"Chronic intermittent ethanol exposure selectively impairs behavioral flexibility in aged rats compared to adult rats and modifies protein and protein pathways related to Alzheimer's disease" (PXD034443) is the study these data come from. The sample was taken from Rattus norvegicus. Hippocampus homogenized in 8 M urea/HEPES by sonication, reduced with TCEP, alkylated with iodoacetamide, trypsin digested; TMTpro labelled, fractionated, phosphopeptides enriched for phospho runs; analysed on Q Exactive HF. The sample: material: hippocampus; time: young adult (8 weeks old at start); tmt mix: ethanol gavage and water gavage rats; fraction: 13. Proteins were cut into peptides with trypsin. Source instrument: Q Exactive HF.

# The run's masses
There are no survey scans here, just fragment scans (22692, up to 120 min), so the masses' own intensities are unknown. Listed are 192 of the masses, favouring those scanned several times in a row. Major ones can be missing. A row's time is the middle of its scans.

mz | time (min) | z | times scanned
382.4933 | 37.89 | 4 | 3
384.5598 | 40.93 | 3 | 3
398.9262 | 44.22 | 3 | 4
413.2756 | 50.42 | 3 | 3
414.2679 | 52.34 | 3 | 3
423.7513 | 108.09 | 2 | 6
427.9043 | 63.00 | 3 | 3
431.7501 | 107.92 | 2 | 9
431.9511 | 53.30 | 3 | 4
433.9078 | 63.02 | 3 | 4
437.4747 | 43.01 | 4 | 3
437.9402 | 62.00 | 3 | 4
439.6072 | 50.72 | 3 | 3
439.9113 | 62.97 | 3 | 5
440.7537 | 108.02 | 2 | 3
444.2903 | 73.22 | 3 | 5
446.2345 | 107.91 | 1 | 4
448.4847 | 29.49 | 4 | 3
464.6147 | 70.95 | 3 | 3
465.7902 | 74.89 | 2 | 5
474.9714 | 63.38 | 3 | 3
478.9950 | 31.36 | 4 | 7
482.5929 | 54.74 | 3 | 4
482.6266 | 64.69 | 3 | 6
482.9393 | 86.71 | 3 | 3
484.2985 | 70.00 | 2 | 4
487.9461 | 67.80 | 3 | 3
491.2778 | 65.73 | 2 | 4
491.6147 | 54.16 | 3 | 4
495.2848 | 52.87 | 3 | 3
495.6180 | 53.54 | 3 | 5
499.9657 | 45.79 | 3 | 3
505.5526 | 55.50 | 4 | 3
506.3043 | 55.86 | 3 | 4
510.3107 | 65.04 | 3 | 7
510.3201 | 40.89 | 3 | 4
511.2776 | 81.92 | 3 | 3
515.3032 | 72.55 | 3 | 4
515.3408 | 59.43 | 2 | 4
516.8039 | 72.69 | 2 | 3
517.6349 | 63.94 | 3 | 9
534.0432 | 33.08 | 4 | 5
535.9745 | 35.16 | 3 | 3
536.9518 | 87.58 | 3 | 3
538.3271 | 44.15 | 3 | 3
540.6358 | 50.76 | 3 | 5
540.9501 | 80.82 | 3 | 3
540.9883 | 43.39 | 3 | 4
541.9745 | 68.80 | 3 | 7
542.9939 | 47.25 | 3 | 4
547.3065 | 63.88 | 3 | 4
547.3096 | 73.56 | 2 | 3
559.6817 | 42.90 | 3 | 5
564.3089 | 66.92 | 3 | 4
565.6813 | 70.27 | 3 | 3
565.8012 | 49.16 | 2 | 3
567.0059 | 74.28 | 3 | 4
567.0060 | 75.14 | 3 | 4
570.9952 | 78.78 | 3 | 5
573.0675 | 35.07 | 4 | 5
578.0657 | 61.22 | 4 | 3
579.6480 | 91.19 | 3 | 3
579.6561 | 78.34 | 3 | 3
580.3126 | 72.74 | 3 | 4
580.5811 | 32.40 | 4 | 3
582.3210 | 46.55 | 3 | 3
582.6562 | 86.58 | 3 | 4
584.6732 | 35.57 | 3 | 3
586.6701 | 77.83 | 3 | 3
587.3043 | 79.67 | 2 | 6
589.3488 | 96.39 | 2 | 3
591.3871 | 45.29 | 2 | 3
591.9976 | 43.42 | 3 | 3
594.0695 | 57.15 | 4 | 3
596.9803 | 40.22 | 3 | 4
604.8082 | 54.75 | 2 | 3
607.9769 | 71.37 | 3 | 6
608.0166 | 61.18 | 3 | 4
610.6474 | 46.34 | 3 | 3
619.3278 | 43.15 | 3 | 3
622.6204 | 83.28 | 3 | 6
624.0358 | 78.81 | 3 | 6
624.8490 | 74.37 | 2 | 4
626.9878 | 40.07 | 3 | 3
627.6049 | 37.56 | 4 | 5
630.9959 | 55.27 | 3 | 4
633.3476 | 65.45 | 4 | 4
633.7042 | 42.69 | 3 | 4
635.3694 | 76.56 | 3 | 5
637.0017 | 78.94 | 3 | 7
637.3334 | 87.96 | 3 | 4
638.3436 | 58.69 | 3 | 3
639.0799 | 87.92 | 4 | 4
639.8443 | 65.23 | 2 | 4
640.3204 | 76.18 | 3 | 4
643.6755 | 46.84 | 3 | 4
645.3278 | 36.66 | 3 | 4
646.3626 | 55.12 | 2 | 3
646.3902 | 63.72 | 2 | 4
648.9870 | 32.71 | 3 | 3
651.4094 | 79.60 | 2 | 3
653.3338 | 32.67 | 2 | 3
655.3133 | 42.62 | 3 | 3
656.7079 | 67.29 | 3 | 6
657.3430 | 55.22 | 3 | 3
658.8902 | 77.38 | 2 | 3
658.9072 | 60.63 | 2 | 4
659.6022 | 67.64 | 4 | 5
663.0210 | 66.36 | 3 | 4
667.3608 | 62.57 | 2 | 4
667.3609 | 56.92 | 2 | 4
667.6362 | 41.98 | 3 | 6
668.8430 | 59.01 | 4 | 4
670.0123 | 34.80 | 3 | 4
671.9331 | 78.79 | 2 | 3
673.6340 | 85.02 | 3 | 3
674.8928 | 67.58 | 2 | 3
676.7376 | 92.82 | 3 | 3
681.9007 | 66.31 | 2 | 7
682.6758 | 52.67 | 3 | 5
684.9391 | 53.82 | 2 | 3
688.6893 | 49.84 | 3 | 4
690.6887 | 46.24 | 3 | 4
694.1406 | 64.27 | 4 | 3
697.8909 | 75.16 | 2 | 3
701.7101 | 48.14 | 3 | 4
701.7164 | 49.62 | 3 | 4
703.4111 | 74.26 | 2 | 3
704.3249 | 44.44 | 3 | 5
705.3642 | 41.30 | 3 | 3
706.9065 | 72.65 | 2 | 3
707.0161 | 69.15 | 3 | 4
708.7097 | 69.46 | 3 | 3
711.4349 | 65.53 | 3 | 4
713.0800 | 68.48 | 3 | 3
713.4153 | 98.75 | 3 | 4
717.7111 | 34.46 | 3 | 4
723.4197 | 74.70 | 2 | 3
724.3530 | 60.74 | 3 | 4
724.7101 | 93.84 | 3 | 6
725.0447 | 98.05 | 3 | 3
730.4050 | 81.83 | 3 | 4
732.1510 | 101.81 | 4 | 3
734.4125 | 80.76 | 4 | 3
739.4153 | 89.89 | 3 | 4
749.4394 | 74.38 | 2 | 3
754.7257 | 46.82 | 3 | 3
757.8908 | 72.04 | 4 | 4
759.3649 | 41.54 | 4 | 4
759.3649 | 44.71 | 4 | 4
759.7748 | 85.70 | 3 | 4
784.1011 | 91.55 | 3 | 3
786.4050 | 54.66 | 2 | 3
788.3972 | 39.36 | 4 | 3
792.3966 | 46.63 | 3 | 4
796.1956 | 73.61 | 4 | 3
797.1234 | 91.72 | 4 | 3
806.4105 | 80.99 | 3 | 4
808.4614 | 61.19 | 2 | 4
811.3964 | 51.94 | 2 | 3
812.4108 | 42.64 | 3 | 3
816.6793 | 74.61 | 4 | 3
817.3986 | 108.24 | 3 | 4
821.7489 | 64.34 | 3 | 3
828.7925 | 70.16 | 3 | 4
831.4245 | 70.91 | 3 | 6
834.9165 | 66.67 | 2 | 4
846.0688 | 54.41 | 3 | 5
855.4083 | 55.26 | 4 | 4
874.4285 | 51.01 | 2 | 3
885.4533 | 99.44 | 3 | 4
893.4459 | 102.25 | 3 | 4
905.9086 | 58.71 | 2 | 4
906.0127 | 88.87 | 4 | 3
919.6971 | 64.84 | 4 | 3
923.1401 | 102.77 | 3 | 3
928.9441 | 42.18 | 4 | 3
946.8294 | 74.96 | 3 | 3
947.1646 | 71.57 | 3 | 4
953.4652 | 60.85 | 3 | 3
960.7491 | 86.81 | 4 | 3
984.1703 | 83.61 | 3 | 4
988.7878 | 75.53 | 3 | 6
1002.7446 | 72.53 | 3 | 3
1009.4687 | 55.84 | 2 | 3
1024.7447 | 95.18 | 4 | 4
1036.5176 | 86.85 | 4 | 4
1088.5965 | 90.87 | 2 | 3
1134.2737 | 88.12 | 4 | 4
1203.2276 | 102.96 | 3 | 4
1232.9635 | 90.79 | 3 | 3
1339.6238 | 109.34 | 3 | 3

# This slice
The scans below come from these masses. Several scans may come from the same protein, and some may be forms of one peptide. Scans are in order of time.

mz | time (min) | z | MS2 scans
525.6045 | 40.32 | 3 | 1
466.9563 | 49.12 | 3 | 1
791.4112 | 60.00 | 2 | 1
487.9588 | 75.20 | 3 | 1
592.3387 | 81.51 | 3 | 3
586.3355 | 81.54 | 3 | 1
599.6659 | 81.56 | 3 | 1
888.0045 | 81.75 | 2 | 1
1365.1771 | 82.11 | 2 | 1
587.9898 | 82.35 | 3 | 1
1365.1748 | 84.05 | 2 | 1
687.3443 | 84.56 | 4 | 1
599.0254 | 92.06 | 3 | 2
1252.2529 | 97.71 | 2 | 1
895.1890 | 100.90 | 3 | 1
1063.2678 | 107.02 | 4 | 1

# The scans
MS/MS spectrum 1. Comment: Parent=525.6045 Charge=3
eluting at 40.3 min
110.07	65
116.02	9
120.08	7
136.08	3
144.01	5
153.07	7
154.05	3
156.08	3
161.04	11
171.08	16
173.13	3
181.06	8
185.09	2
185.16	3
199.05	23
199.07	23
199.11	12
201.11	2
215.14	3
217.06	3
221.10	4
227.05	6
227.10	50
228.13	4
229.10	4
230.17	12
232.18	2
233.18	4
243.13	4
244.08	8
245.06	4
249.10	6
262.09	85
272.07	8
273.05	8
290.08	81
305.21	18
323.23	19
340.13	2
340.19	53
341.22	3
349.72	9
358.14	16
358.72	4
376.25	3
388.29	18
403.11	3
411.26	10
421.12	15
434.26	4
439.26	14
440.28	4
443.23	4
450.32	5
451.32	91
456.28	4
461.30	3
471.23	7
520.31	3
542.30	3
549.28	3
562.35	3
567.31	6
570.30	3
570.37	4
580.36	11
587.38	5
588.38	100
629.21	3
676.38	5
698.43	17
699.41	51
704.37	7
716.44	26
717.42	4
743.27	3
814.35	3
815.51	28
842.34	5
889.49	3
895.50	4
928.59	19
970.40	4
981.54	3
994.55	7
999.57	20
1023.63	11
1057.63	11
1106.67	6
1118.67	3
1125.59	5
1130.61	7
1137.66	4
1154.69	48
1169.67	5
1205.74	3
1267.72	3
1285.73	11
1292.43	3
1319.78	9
Marked peaks:
* 110.07 = H immonium
* 199.11 = int. PE-CO
* 201.11 = int. MP-CO
* 215.14 = int. EL-CO
* 227.10 = int. PE
* 228.13 = int. VQ
* 229.10 = int. MP
* 243.13 = int. EL
* 262.09 = a2
* 272.07 = b2-H2O
* 290.08 = b2
* 305.21 = intact tag
* 340.13 = int. EMP-H2O
* 340.19 = int. PEL
* 341.22 = int. LVQ
* 358.14 = int. EMP
* 358.72 = y3²⁺
* 403.11 = b3-H2O
* 421.12 = b3
* 439.26 = int. PELV
* 451.32 = y1
* 456.28 = y5-NH3²⁺
* 471.23 = int. MPEL
* 520.31 = y6-H2O²⁺
* 567.31 = int. PELVQ
* 570.37 = y2-H2O
* 588.38 = y2
* 629.21 = b5-H2O
* 698.43 = y3-H2O
* 699.41 = y3-NH3
* 704.37 = int. PELVQH
* 716.44 = y3
* 815.51 = y4
* 928.59 = y5
* 970.40 = b8-NH3
* 1057.63 = y6
* 1137.66 = y7-NH3
* 1154.69 = y7
* 1267.72 = y8-H2O
* 1285.73 = y8
Rank 1: C(+57.02)EMPELVQHK(+304.21) [0.99]
Source protein: Cytoskeleton-associated protein 5 (Ckap5, A0A8I6ALB1)

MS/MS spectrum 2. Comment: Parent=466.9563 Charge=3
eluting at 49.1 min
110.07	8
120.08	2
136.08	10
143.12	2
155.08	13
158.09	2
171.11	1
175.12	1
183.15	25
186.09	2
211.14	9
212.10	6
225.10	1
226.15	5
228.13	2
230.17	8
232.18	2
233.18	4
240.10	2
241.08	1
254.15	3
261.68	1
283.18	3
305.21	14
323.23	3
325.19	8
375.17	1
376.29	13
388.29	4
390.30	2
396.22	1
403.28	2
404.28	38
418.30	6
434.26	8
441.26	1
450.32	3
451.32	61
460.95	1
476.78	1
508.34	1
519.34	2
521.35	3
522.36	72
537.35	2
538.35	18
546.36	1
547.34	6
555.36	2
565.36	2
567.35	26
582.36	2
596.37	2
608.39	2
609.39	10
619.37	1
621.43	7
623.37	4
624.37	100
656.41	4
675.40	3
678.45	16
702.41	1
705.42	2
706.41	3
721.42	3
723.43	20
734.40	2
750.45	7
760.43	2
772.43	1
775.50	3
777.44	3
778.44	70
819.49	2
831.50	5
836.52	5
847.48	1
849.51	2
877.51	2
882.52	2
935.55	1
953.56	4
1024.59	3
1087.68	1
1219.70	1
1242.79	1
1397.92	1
Marked peaks:
* 136.08 = Y immonium
* 143.12 = int. VA-CO
* 155.08 = int. GP
* 171.11 = int. VA
* 212.10 = int. GPG
* 228.13 = int. GVA
* 254.15 = int. PGV
* 261.68 = y2²⁺
* 305.21 = intact tag
* 325.19 = int. PGVA
* 375.17 = int. YGPG
* 376.29 = a1
* 404.28 = b1
* 451.32 = y1
* 460.95 = parent-H2O³⁺
* 522.36 = y2
* 567.35 = b2
* 596.37 = a3
* 621.43 = y3
* 624.37 = b3
* 678.45 = y4
* 721.42 = b4
* 750.45 = a5
* 760.43 = b5-H2O
* 775.50 = y5
* 778.44 = b5
* 849.51 = a6
* 877.51 = b6
Rank 1: (+304.21)-VYGPGVAK(+304.21) [0.99]
Source protein: Filamin A (Flna, A0A8I5ZV49)

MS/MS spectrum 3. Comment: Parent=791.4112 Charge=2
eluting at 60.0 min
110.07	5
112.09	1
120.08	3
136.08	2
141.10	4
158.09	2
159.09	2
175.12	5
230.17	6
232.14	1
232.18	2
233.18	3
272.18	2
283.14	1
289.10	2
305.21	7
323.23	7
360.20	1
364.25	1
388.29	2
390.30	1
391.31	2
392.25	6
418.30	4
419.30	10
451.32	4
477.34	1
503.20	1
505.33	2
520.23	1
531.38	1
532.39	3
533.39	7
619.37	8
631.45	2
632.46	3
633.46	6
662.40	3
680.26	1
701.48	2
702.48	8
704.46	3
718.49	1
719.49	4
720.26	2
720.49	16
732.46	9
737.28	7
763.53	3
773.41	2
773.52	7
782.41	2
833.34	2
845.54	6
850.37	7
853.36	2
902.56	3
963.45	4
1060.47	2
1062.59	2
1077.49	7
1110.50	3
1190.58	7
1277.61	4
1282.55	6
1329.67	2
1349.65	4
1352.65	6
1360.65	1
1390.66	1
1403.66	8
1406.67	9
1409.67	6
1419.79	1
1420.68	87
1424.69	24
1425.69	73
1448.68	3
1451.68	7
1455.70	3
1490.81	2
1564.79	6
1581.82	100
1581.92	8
Marked peaks:
* 112.09 = R-NH3 immonium
* 158.09 = y1-NH3
* 175.12 = y1
* 232.14 = y2
* 305.21 = intact tag
* 360.20 = y3
* 364.25 = a1
* 392.25 = b1
* 477.34 = a2
* 503.20 = y4-NH3
* 505.33 = b2
* 520.23 = y4
* 619.37 = b3
* 680.26 = y5
* 704.46 = a4
* 720.26 = y6-NH3
* 732.46 = b4
* 737.28 = y6
* 782.41 = parent-H2O²⁺
* 833.34 = y7-NH3
* 845.54 = b5
* 850.37 = y7
* 902.56 = b6
* 963.45 = y8
* 1060.47 = y9-NH3
* 1062.59 = b7
* 1077.49 = y9
* 1190.58 = y10
* 1581.82 = parent
Rank 1: (+304.21)-SLNILGC(+57.02)C(+57.02)QGR [0.99]
Source protein: Vacuolar protein sorting-associated protein 45 (Vps45, O08700)

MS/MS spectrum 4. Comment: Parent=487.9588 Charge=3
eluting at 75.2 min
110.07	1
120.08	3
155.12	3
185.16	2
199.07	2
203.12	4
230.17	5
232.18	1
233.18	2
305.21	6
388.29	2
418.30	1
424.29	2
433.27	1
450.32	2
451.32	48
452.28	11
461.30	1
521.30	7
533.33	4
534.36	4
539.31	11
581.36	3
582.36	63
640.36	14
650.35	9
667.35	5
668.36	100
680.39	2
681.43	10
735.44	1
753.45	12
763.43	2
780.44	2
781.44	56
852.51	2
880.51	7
Marked peaks:
* 120.08 = F immonium
* 305.21 = intact tag
* 424.29 = a1
* 451.32 = y1
* 452.28 = b1
* 521.30 = b2-H2O
* 539.31 = b2
* 582.36 = y2
* 640.36 = a3
* 650.35 = b3-H2O
* 668.36 = b3
* 681.43 = y3
* 753.45 = a4
* 763.43 = b4-H2O
* 781.44 = b4
* 852.51 = a5
* 880.51 = b5
Rank 1: (+304.21)-FSELVMK(+304.21) [0.99]
Source protein: Cytoskeleton-associated protein 5 (Ckap5, A0A8I6ALB1)

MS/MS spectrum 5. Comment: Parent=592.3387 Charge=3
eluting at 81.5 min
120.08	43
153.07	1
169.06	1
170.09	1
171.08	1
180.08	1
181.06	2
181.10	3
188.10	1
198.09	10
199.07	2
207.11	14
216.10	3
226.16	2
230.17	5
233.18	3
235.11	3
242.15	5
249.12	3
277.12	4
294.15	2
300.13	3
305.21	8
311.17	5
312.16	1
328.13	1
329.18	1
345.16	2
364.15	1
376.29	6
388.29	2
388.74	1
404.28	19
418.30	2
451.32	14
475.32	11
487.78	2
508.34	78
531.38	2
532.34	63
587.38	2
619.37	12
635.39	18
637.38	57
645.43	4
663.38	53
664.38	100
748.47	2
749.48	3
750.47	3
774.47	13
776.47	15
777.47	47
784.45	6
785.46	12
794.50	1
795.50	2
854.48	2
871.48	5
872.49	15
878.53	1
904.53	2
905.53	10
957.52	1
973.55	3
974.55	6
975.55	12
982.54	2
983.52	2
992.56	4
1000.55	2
Marked peaks:
* 120.08 = F immonium
* 188.10 = int. QS-CO
* 198.09 = int. QS-H2O
* 207.11 = int. SF-CO
* 216.10 = int. QS
* 226.16 = y1²⁺
* 235.11 = int. SF
* 242.15 = int. LQ
* 249.12 = int. FE-CO
* 277.12 = int. FE
* 305.21 = intact tag
* 311.17 = int. LQS-H2O
* 329.18 = int. LQS
* 364.15 = int. SFE
* 376.29 = a1
* 404.28 = b1
* 451.32 = y1
* 475.32 = b2
* 508.34 = y2
* 532.34 = b3
* 619.37 = y3-H2O
* 635.39 = a4
* 637.38 = y3
* 663.38 = b4
* 748.47 = a5
* 776.47 = b5
* 784.45 = y4
* 871.48 = y5
* 904.53 = b6
* 973.55 = b7-H2O
Rank 1: (+304.21)-VAGMLQSFEGK(+304.21) [0.99]
Source protein: NADH-ubiquinone oxidoreductase 75 kDa subunit, mitochondrial (Ndufs1, Q66HF1)

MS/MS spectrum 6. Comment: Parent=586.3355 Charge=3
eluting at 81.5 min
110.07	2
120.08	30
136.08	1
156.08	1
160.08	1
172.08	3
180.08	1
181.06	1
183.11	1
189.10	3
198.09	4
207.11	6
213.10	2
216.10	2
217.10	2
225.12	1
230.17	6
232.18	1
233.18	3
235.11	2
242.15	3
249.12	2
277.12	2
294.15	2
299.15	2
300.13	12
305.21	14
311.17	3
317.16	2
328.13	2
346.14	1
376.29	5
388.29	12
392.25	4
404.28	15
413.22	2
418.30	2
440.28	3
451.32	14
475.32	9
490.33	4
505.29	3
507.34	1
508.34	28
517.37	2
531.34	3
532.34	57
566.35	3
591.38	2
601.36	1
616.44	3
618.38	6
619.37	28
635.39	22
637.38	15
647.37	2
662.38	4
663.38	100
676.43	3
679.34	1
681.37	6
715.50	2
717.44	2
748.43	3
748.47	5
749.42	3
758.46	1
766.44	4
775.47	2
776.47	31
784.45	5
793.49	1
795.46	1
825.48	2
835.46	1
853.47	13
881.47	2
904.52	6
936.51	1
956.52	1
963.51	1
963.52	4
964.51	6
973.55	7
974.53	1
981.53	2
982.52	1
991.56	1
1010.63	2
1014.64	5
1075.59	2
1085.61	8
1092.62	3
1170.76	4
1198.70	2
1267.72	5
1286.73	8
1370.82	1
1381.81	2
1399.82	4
Compared with scan 5, this peptide measures about 18.01 Da lighter. The peaks in common include that scan's b1, b2, b3, b4, b5, b6, y1 and y2. Shifted by that mass: scan 5's y3 to 619.37, y4 to 766.44, y5 to 853.47.
Marked peaks:
* 120.08 = F immonium
* 198.09 = int. QS-H2O
* 207.11 = int. SF-CO
* 216.10 = int. QS
* 217.10 = int. SF-H2O
* 235.11 = int. SF
* 242.15 = int. LQ
* 305.21 = intact tag
* 328.13 = int. SFE(-18.01)-H2O
* 346.14 = int. SFE(-18.01)
* 376.29 = a1
* 404.28 = b1
* 451.32 = y1
* 475.32 = b2
* 490.33 = y2-H2O
* 508.34 = y2
* 532.34 = b3
* 601.36 = y3-H2O
* 619.37 = y3
* 635.39 = a4
* 663.38 = b4
* 748.43 = y4-H2O
* 748.47 = a5
* 749.42 = y4-NH3
* 758.46 = b5-H2O
* 766.44 = y4
* 776.47 = b5
* 835.46 = y5-H2O
* 853.47 = y5
* 904.52 = b6
* 963.52 = y6-H2O
* 964.51 = y6-NH3
* 973.55 = b7-H2O
* 974.53 = b7-NH3
* 981.53 = y6
* 991.56 = b7
Rank 1: (+304.21)-VAGMLQSFE(-18.01)GK(+304.21) [0.80]; (+304.21)-VAGMLQS(-18.01)FEGK(+304.21) [0.10]
Localization is not certain.
Source protein: NADH-ubiquinone oxidoreductase 75 kDa subunit, mitochondrial (Ndufs1, Q66HF1)

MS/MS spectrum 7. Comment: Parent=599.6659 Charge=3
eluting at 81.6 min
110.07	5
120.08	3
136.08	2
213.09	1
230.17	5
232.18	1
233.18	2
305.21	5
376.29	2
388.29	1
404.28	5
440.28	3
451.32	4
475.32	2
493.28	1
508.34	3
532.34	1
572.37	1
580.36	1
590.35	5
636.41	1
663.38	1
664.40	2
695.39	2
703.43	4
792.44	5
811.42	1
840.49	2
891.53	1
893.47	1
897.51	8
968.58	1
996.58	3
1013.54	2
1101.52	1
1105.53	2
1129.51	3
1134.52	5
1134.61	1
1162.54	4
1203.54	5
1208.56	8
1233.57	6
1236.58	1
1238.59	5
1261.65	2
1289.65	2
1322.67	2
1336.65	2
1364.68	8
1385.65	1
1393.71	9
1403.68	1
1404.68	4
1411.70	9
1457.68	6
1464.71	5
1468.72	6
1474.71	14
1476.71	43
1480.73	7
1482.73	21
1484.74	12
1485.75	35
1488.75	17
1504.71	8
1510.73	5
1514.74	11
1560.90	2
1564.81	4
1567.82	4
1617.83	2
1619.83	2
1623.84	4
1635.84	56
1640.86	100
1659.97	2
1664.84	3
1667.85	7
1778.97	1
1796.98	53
Marked peaks:
* 120.08 = F immonium
* 305.21 = intact tag
* 376.29 = a1
* 404.28 = b1
* 451.32 = y1
* 475.32 = b2
* 508.34 = y2
* 532.34 = b3
* 663.38 = b4
* 893.47 = y5
* 1134.61 = y7
* 1261.65 = a9
* 1289.65 = b9
* 1322.67 = y9
* 1393.71 = y10
* 1796.98 = parent
Rank 1: (+304.21)-VAGMLQSFEGK(+304.21) with a sodium ion in place of a proton (+21.982 Da); the site is not settled [0.40]
Source protein: NADH-ubiquinone oxidoreductase 75 kDa subunit, mitochondrial (Ndufs1, Q66HF1), if the peptide is right

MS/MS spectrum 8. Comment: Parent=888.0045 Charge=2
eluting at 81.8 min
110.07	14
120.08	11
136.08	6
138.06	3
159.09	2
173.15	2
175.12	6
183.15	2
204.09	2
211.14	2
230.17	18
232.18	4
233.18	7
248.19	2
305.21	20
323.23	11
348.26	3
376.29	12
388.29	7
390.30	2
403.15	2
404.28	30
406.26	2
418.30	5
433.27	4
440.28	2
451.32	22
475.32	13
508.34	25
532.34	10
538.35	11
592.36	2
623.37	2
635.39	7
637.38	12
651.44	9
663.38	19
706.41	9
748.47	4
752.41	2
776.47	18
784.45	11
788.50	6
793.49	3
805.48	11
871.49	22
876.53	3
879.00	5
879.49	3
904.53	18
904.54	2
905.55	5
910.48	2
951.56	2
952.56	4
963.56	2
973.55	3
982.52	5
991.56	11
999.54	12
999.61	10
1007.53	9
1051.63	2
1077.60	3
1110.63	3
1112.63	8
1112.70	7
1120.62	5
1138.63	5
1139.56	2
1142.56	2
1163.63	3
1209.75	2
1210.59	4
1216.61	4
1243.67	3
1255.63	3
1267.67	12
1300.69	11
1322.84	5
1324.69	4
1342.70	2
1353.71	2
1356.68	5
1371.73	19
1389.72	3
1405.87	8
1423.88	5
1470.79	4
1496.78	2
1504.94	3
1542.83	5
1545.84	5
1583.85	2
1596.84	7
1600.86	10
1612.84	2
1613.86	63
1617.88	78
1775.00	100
Same neutral mass as scan 5, at another charge and at about the same time. The peaks in common include that scan's b4, b5, b6, y1, y2, y3, y4 and y5.
Marked peaks:
* 120.08 = F immonium
* 305.21 = intact tag
* 376.29 = a1
* 404.28 = b1
* 451.32 = y1
* 475.32 = b2
* 508.34 = y2
* 532.34 = b3
* 635.39 = a4
* 637.38 = y3
* 663.38 = b4
* 748.47 = a5
* 776.47 = b5
* 784.45 = y4
* 871.49 = y5
* 876.53 = a6
* 879.00 = parent-H2O²⁺
* 879.49 = parent-NH3²⁺
* 904.53 = b6
* 963.56 = a7
* 973.55 = b7-H2O
* 982.52 = y6-NH3
* 991.56 = b7
* 999.54 = y6
* 1110.63 = a8
* 1112.63 = y7
* 1120.62 = b8-H2O
* 1138.63 = b8
* 1243.67 = y8
* 1267.67 = b9
* 1300.69 = y9
* 1324.69 = b10
* 1353.71 = y10-H2O
* 1371.73 = y10
* 1775.00 = parent
Rank 1: (+304.21)-VAGMLQSFEGK(+304.21) [0.99]
Source protein: NADH-ubiquinone oxidoreductase 75 kDa subunit, mitochondrial (Ndufs1, Q66HF1)

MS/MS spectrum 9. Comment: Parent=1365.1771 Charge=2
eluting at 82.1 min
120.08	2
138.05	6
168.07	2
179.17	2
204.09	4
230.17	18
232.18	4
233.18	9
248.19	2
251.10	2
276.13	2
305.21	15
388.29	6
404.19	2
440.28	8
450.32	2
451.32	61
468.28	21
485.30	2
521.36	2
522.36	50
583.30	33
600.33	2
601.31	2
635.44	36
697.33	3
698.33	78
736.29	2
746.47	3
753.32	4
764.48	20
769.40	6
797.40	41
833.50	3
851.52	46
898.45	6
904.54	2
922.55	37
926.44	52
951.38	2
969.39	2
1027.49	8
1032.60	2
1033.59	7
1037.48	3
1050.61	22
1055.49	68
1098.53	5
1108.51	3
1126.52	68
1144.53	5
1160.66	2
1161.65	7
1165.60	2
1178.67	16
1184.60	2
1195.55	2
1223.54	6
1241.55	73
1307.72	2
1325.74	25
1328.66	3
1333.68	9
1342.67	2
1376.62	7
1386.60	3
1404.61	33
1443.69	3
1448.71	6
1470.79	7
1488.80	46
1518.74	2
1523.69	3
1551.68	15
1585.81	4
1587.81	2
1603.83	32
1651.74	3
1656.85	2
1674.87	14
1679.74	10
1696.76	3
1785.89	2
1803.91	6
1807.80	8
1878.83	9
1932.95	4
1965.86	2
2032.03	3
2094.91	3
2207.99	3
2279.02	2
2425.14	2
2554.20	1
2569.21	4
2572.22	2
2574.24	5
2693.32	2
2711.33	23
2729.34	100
Marked peaks:
* 120.08 = F immonium
* 276.13 = int. FQ
* 305.21 = intact tag
* 404.19 = int. FQQ
* 440.28 = a1
* 451.32 = y1
* 468.28 = b1
* 522.36 = y2
* 583.30 = b2
* 635.44 = y3
* 698.33 = b3
* 746.47 = y4-H2O
* 764.48 = y4
* 769.40 = a4
* 797.40 = b4
* 833.50 = y5-H2O
* 851.52 = y5
* 898.45 = a5
* 904.54 = y6-H2O
* 922.55 = y6
* 926.44 = b5
* 1027.49 = a6
* 1032.60 = y7-H2O
* 1033.59 = y7-NH3
* 1037.48 = b6-H2O
* 1050.61 = y7
* 1055.49 = b6
* 1098.53 = a7
* 1108.51 = b7-H2O
* 1126.52 = b7
* 1160.66 = y8-H2O
* 1161.65 = y8-NH3
* 1178.67 = y8
* 1223.54 = b8-H2O
* 1241.55 = b8
* 1307.72 = y9-H2O
* 1325.74 = y9
* 1376.62 = a9
* 1386.60 = b9-H2O
* 1404.61 = b9
* 1470.79 = y10-H2O
* 1488.80 = y10
* 1523.69 = a10
* 1551.68 = b10
* 1585.81 = y11-H2O
* 1603.83 = y11
* 1651.74 = a11
* 1656.85 = y12-H2O
* 1674.87 = y12
* 1679.74 = b11
* 1785.89 = y13-H2O
* 1803.91 = y13
* 1807.80 = b12
* 1878.83 = b13
* 1932.95 = y14
* 1965.86 = b14
* 2032.03 = y15
* 2094.91 = b15
* 2207.99 = b16
* 2279.02 = b17
* 2729.34 = parent
Rank 1: (+304.21)-YDDVEEAN(+0.98)YFQQASELAK(+304.21) [0.99]
Source protein: NADH-ubiquinone oxidoreductase 75 kDa subunit, mitochondrial (Ndufs1, Q66HF1)

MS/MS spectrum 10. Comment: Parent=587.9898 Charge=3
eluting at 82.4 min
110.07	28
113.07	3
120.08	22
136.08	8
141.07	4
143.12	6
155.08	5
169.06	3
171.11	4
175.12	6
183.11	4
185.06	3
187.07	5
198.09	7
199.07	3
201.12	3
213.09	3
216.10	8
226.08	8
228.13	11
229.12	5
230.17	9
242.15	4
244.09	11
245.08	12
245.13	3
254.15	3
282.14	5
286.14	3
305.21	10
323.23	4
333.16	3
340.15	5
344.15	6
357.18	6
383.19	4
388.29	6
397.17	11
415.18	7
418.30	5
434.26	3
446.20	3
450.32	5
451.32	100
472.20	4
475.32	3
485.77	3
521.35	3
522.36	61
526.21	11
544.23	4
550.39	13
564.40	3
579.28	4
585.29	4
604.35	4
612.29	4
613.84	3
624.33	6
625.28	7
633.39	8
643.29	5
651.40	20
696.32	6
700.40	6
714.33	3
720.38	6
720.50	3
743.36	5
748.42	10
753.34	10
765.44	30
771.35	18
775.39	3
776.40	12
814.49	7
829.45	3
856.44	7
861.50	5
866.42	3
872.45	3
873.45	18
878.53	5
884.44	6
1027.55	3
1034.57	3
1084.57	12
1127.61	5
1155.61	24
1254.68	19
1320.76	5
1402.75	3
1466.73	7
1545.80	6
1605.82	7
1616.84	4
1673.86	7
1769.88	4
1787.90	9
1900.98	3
Marked peaks:
* 143.12 = int. GL-CO
* 169.06 = b2-H2O
* 171.11 = int. GL
* 187.07 = b2
* 201.12 = int. LD-CO
* 216.10 = int. NE-CO
* 226.08 = int. NE-H2O
* 228.13 = int. IN
* 229.12 = int. LD
* 242.15 = int. AGI
* 244.09 = int. NE
* 245.08 = int. DE
* 282.14 = b3-H2O
* 286.14 = int. GLD
* 305.21 = intact tag
* 344.15 = int. DEV
* 357.18 = int. INE
* 397.17 = b4-H2O
* 415.18 = b4
* 451.32 = y1
* 522.36 = y2
* 526.21 = b5-H2O
* 544.23 = b5
* 625.28 = b6-H2O
* 633.39 = y3-H2O
* 643.29 = b6
* 651.40 = y3
* 696.32 = b7-H2O
* 714.33 = b7
* 743.36 = a8
* 748.42 = y4-NH3
* 753.34 = b8-H2O
* 765.44 = y4
* 771.35 = b8
* 856.44 = a9
* 861.50 = y5-NH3
* 866.42 = b9-H2O
* 878.53 = y5
* 884.44 = b9
Rank 1: EGLDEVAGIINEAK(+304.21) [0.99]
Source protein: Cytoskeleton-associated protein 5 (Ckap5, A0A8I6ALB1)

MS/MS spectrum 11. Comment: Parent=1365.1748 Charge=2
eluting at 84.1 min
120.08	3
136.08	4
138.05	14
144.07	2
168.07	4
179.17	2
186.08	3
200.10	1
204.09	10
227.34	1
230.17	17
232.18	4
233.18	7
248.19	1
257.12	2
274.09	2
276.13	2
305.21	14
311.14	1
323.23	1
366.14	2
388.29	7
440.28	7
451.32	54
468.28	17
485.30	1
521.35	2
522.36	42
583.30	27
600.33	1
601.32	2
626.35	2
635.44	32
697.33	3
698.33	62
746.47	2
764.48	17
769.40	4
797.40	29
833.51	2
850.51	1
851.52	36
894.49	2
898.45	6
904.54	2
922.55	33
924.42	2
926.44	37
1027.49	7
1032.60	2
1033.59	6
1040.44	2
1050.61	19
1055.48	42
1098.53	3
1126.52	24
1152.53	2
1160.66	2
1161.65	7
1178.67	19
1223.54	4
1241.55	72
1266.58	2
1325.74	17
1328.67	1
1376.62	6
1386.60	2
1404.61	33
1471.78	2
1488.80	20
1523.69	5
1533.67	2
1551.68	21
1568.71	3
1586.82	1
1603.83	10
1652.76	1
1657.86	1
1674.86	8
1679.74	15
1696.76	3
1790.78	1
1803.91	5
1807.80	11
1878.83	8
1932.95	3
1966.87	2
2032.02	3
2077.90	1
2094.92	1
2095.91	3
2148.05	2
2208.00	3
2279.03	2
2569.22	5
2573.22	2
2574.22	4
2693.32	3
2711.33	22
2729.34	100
The same precursor as scan 9, but 2 min later. The peaks in common include that scan's y8, y9, y10, y11, y12, y13, y14 and y15.
Marked peaks:
* 120.08 = F immonium
* 136.08 = Y immonium
* 200.10 = int. QA
* 257.12 = int. QQ
* 276.13 = int. FQ
* 305.21 = intact tag
* 440.28 = a1
* 451.32 = y1
* 468.28 = b1
* 522.36 = y2
* 583.30 = b2
* 635.44 = y3
* 698.33 = b3
* 746.47 = y4-H2O
* 764.48 = y4
* 769.40 = a4
* 797.40 = b4
* 833.51 = y5-H2O
* 851.52 = y5
* 898.45 = a5
* 904.54 = y6-H2O
* 922.55 = y6
* 926.44 = b5
* 1027.49 = a6
* 1032.60 = y7-H2O
* 1033.59 = y7-NH3
* 1050.61 = y7
* 1055.48 = b6
* 1098.53 = a7
* 1126.52 = b7
* 1160.66 = y8-H2O
* 1161.65 = y8-NH3
* 1178.67 = y8
* 1223.54 = b8-H2O
* 1241.55 = b8
* 1325.74 = y9
* 1376.62 = a9
* 1386.60 = b9-H2O
* 1404.61 = b9
* 1471.78 = y10-NH3
* 1488.80 = y10
* 1523.69 = a10
* 1533.67 = b10-H2O
* 1551.68 = b10
* 1586.82 = y11-NH3
* 1603.83 = y11
* 1674.86 = y12
* 1679.74 = b11
* 1790.78 = b12-NH3
* 1803.91 = y13
* 1807.80 = b12
* 1878.83 = b13
* 1932.95 = y14
* 2032.02 = y15
* 2077.90 = b15-NH3
* 2094.92 = b15
* 2208.00 = b16
* 2279.03 = b17
* 2729.34 = parent
Rank 1: (+304.21)-YDDVEEAN(+0.98)YFQQASELAK(+304.21) [0.99]
Source protein: NADH-ubiquinone oxidoreductase 75 kDa subunit, mitochondrial (Ndufs1, Q66HF1)

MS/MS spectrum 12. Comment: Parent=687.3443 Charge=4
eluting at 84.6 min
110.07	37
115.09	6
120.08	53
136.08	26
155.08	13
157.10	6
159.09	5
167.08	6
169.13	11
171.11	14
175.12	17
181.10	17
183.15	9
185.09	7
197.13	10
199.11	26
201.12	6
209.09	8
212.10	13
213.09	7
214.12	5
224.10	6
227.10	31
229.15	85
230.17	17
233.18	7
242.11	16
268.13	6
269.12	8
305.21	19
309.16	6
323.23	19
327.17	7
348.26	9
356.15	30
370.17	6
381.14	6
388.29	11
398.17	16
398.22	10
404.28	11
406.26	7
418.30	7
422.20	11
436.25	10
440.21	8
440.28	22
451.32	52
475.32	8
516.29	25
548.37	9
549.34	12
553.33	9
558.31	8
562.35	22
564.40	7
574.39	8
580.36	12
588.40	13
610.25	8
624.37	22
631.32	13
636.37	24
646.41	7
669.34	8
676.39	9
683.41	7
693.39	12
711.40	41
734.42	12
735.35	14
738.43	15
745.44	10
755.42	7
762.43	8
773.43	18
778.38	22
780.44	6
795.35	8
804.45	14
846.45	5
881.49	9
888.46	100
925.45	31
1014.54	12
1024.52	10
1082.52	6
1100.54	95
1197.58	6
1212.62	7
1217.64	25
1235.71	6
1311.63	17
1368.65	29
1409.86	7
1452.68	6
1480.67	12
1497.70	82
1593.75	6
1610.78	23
Marked peaks:
* 110.07 = H immonium
* 224.10 = int. PGS-H2O
* 229.15 = y2
* 242.11 = int. PGS
* 269.12 = int. PNG
* 305.21 = intact tag
* 356.15 = int. PEE
* 398.17 = int. PNGE
* 436.25 = b1
* 440.21 = int. PGSPT
* 549.34 = b2
* 610.25 = int. PDPNGE
* 636.37 = b3
* 745.44 = a4
* 755.42 = b4-H2O
* 773.43 = b4
* 888.46 = b5
* 1082.52 = b7-H2O
* 1100.54 = b7
* 1197.58 = b8
* 1311.63 = b9
* 1368.65 = b10
* 1480.67 = b11-NH3
* 1497.70 = b11
* 1593.75 = b12-NH3
* 1610.78 = b12
Rank 1: (+304.21)-MLSHDPDPNGELLPGSPTPEEPI [0.99]
Source protein: Monocarboxylate transporter 8 (SLC16A2, Q8K1P8)

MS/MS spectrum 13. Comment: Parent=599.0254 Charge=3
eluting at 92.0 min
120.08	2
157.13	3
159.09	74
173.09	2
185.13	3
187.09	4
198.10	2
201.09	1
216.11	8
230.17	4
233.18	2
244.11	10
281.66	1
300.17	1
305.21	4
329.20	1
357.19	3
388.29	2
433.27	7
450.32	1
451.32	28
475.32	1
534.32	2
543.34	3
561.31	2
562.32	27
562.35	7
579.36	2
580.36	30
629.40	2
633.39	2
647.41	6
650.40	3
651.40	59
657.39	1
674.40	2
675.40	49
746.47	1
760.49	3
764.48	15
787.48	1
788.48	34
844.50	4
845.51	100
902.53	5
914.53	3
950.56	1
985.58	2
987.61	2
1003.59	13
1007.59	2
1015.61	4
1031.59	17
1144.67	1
Marked peaks:
* 157.13 = int. LA-CO
* 159.09 = W immonium
* 173.09 = int. AE-CO
* 185.13 = int. LA
* 201.09 = int. AE
* 216.11 = int. GW-CO
* 244.11 = int. GW
* 300.17 = int. WL
* 305.21 = intact tag
* 357.19 = int. LGW
* 433.27 = b1
* 451.32 = y1
* 534.32 = a2
* 562.32 = b2
* 562.35 = y2-H2O
* 580.36 = y2
* 633.39 = y3-H2O
* 647.41 = a3
* 651.40 = y3
* 657.39 = b3-H2O
* 675.40 = b3
* 746.47 = y4-H2O
* 760.49 = a4
* 764.48 = y4
* 788.48 = b4
* 845.51 = b5
* 950.56 = y5
* 1003.59 = a6
* 1007.59 = y6
* 1031.59 = b6
* 1144.67 = b7
Rank 1: (+304.21)-QELLGWLAEK(+304.21) [0.99]
Source protein: Cytoskeleton-associated protein 5 (Ckap5, A0A8I6ALB1)

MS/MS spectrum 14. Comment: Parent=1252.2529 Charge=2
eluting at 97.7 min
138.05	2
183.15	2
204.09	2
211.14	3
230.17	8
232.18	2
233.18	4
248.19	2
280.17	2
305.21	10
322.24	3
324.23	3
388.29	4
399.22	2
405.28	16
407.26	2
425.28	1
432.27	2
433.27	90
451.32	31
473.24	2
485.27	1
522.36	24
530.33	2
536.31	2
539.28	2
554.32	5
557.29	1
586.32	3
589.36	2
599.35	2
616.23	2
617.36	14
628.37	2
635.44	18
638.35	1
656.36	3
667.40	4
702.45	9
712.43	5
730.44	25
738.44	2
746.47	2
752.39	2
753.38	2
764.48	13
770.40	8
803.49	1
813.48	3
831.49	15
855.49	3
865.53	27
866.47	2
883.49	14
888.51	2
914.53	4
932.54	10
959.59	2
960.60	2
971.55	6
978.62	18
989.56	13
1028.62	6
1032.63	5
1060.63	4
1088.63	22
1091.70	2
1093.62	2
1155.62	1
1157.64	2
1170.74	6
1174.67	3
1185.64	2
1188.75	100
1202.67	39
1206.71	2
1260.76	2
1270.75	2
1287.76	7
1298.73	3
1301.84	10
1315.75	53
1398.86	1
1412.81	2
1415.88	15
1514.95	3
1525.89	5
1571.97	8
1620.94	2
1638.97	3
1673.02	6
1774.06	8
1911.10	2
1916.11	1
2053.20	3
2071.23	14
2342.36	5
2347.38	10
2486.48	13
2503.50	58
Marked peaks:
* 183.15 = int. IP-CO
* 211.14 = int. IP
* 305.21 = intact tag
* 324.23 = int. IPI
* 399.22 = int. PSIT
* 405.28 = a1
* 425.28 = int. PIIT
* 433.27 = b1
* 451.32 = y1
* 522.36 = y2
* 530.33 = b2
* 554.32 = int. PIITE
* 557.29 = int. PSITTG
* 589.36 = a3
* 599.35 = b3-H2O
* 617.36 = b3
* 635.44 = y3
* 667.40 = int. PIITEL
* 702.45 = a4
* 712.43 = b4-H2O
* 730.44 = b4
* 746.47 = y4-H2O
* 764.48 = y4
* 803.49 = a5
* 813.48 = b5-H2O
* 831.49 = b5
* 865.53 = y5
* 914.53 = b6-H2O
* 932.54 = b6
* 971.55 = b7-H2O
* 978.62 = y6
* 989.56 = b7
* 1060.63 = a8
* 1088.63 = b8
* 1091.70 = y7
* 1170.74 = y8-H2O
* 1174.67 = a9
* 1185.64 = b9-NH3
* 1188.75 = y8
* 1202.67 = b9
* 1287.76 = a10
* 1298.73 = b10-NH3
* 1301.84 = y9
* 1315.75 = b10
* 1398.86 = y10-NH3
* 1412.81 = b11
* 1415.88 = y10
* 1514.95 = y11
* 1525.89 = b12
* 1571.97 = y12
* 1638.97 = b13
* 1673.02 = y13
* 1774.06 = y14
* 2053.20 = b17
* 2071.23 = y17
* 2503.50 = parent
Rank 1: (+304.21)-QPSITTGVNIPIITELAK(+304.21) [0.99]
Source protein: Calcium-activated potassium channel subunit alpha-1 (Kcnma1, Q62976)

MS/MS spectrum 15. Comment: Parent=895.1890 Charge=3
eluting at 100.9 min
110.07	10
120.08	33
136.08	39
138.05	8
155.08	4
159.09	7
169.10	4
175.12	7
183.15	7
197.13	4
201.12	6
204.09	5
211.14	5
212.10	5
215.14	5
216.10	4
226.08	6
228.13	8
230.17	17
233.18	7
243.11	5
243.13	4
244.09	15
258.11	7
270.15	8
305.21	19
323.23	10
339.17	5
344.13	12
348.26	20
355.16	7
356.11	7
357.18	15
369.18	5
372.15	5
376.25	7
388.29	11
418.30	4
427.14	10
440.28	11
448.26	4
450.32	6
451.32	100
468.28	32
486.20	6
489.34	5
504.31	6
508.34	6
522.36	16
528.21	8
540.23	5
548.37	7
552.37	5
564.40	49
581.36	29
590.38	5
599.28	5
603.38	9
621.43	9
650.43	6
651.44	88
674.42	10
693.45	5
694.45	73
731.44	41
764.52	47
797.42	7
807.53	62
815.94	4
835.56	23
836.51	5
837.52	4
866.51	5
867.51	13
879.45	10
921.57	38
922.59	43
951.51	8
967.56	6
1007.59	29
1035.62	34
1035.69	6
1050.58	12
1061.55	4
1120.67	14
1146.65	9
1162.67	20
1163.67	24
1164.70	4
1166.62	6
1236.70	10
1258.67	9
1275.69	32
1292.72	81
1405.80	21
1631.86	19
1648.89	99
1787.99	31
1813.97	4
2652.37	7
Marked peaks:
* 136.08 = Y immonium
* 201.12 = int. LS
* 215.14 = int. EL-CO
* 216.10 = int. NE-CO
* 226.08 = int. NE-H2O
* 228.13 = int. LN
* 243.11 = int. NQ
* 243.13 = int. EL
* 244.09 = int. NE
* 258.11 = int. QE
* 305.21 = intact tag
* 339.17 = int. ELN-H2O
* 357.18 = int. ELN
* 372.15 = int. NQE
* 440.28 = a1
* 451.32 = y1
* 468.28 = b1
* 486.20 = int. NNQE
* 564.40 = y2
* 581.36 = b2
* 651.44 = y3
* 694.45 = b3
* 764.52 = y4
* 807.53 = b4
* 835.56 = y5
* 921.57 = b5
* 922.59 = y6
* 1035.62 = b6
* 1146.65 = b7-NH3
* 1163.67 = b7
* 1275.69 = b8-NH3
* 1292.72 = b8
* 1405.80 = b9
* 1631.86 = b11-NH3
* 1648.89 = b11
Rank 1: (+304.21)-YLLLNNQELNELSAISLK(+304.21) [0.99]
Source protein: Transient receptor potential cation channel, subfamily C, member 4 associated protein (Trpc4ap, A6KI52)

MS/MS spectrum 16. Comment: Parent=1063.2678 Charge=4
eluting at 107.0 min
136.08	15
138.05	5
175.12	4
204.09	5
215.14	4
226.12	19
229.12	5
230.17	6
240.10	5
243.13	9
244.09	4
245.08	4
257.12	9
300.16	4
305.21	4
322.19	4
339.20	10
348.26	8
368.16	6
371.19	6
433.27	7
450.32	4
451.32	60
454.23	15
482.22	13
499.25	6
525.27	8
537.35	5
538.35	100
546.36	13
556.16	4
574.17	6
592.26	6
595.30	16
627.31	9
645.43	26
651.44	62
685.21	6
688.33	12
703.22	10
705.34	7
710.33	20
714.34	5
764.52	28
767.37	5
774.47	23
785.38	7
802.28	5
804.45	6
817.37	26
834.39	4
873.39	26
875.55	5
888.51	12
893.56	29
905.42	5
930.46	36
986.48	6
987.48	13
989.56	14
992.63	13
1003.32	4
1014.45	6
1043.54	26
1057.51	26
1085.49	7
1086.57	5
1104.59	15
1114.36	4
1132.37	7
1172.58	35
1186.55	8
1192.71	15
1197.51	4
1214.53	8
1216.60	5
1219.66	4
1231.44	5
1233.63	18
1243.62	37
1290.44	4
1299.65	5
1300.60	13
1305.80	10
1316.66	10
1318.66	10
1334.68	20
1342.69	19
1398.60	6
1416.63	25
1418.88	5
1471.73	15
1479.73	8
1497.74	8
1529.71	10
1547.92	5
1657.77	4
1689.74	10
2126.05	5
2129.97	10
Marked peaks:
* 136.08 = Y immonium
* 215.14 = a2
* 243.13 = b2
* 244.09 = int. GDA
* 300.16 = int. IDA
* 305.21 = intact tag
* 339.20 = int. PQI
* 371.19 = b3
* 451.32 = y1
* 454.23 = int. EVPQ
* 499.25 = b4
* 525.27 = int. PQIDA
* 538.35 = y2
* 627.31 = b5
* 651.44 = y3
* 688.33 = int. PQIDAY
* 714.34 = b6
* 764.52 = y4
* 767.37 = b7-H2O
* 774.47 = y11²⁺
* 785.38 = b7
* 875.55 = y5-H2O
* 893.56 = y5
* 992.63 = y6
* 1014.45 = b10
* 1085.49 = b11
* 1192.71 = y8
* 1197.51 = b12-NH3
* 1214.53 = b12
* 1305.80 = y9
* 1418.88 = y10
* 1547.92 = y11
Rank 1: LEQQQSAGGDAEGGGDDGDEVPQIDAYELLEAVEILSK(+304.21) [0.99]
Source protein: Cytoskeleton-associated protein 5 (Ckap5, A0A8I6ALB1)

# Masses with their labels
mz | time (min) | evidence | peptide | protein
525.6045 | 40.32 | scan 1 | C(+57.02)EMPELVQHK(+304.21) | Ckap5
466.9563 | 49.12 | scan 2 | (+304.21)-VYGPGVAK(+304.21) | Flna
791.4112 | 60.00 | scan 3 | (+304.21)-SLNILGC(+57.02)C(+57.02)QGR | Vps45
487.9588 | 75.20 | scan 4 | (+304.21)-FSELVMK(+304.21) | Ckap5
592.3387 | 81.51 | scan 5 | (+304.21)-VAGMLQSFEGK(+304.21) | Ndufs1
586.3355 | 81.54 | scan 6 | (+304.21)-VAGMLQSFE(-18.01)GK(+304.21) (site uncertain) | Ndufs1
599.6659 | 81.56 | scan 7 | (+304.21)-VAGMLQSFEGK(+304.21) plus a sodium ion in place of a proton (+21.982 Da), site not determined (only a guess) | Ndufs1, if the peptide is right
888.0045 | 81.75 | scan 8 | (+304.21)-VAGMLQSFEGK(+304.21) | Ndufs1
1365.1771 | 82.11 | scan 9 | (+304.21)-YDDVEEAN(+0.98)YFQQASELAK(+304.21) | Ndufs1
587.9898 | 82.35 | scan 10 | EGLDEVAGIINEAK(+304.21) | Ckap5
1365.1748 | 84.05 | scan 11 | (+304.21)-YDDVEEAN(+0.98)YFQQASELAK(+304.21) | Ndufs1
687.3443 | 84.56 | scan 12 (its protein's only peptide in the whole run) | (+304.21)-MLSHDPDPNGELLPGSPTPEEPI | SLC16A2 (rests on one peptide)
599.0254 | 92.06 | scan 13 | (+304.21)-QELLGWLAEK(+304.21) | Ckap5
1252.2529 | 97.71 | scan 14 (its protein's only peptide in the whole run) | (+304.21)-QPSITTGVNIPIITELAK(+304.21) | Kcnma1 (rests on one peptide)
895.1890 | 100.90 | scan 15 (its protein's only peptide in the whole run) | (+304.21)-YLLLNNQELNELSAISLK(+304.21) | Trpc4ap (rests on one peptide)
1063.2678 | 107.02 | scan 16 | LEQQQSAGGDAEGGGDDGDEVPQIDAYELLEAVEILSK(+304.21) | Ckap5

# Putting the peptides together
- Scans 1, 4, 10, 13 and 16: 5 peptides of Cytoskeleton-associated protein 5 (Ckap5, A0A8I6ALB1). These scans cover residues 242-279, 879-892, 996-1005, 1508-1517 and 1713-1719 of its 2040 residues.
- Scans 5, 6, 8, 9 and 11: 2 peptides of NADH-ubiquinone oxidoreductase 75 kDa subunit, mitochondrial (Ndufs1, Q66HF1). These scans cover residues 326-336 and 656-673 of its 727 residues. Scan 7 may belong here too.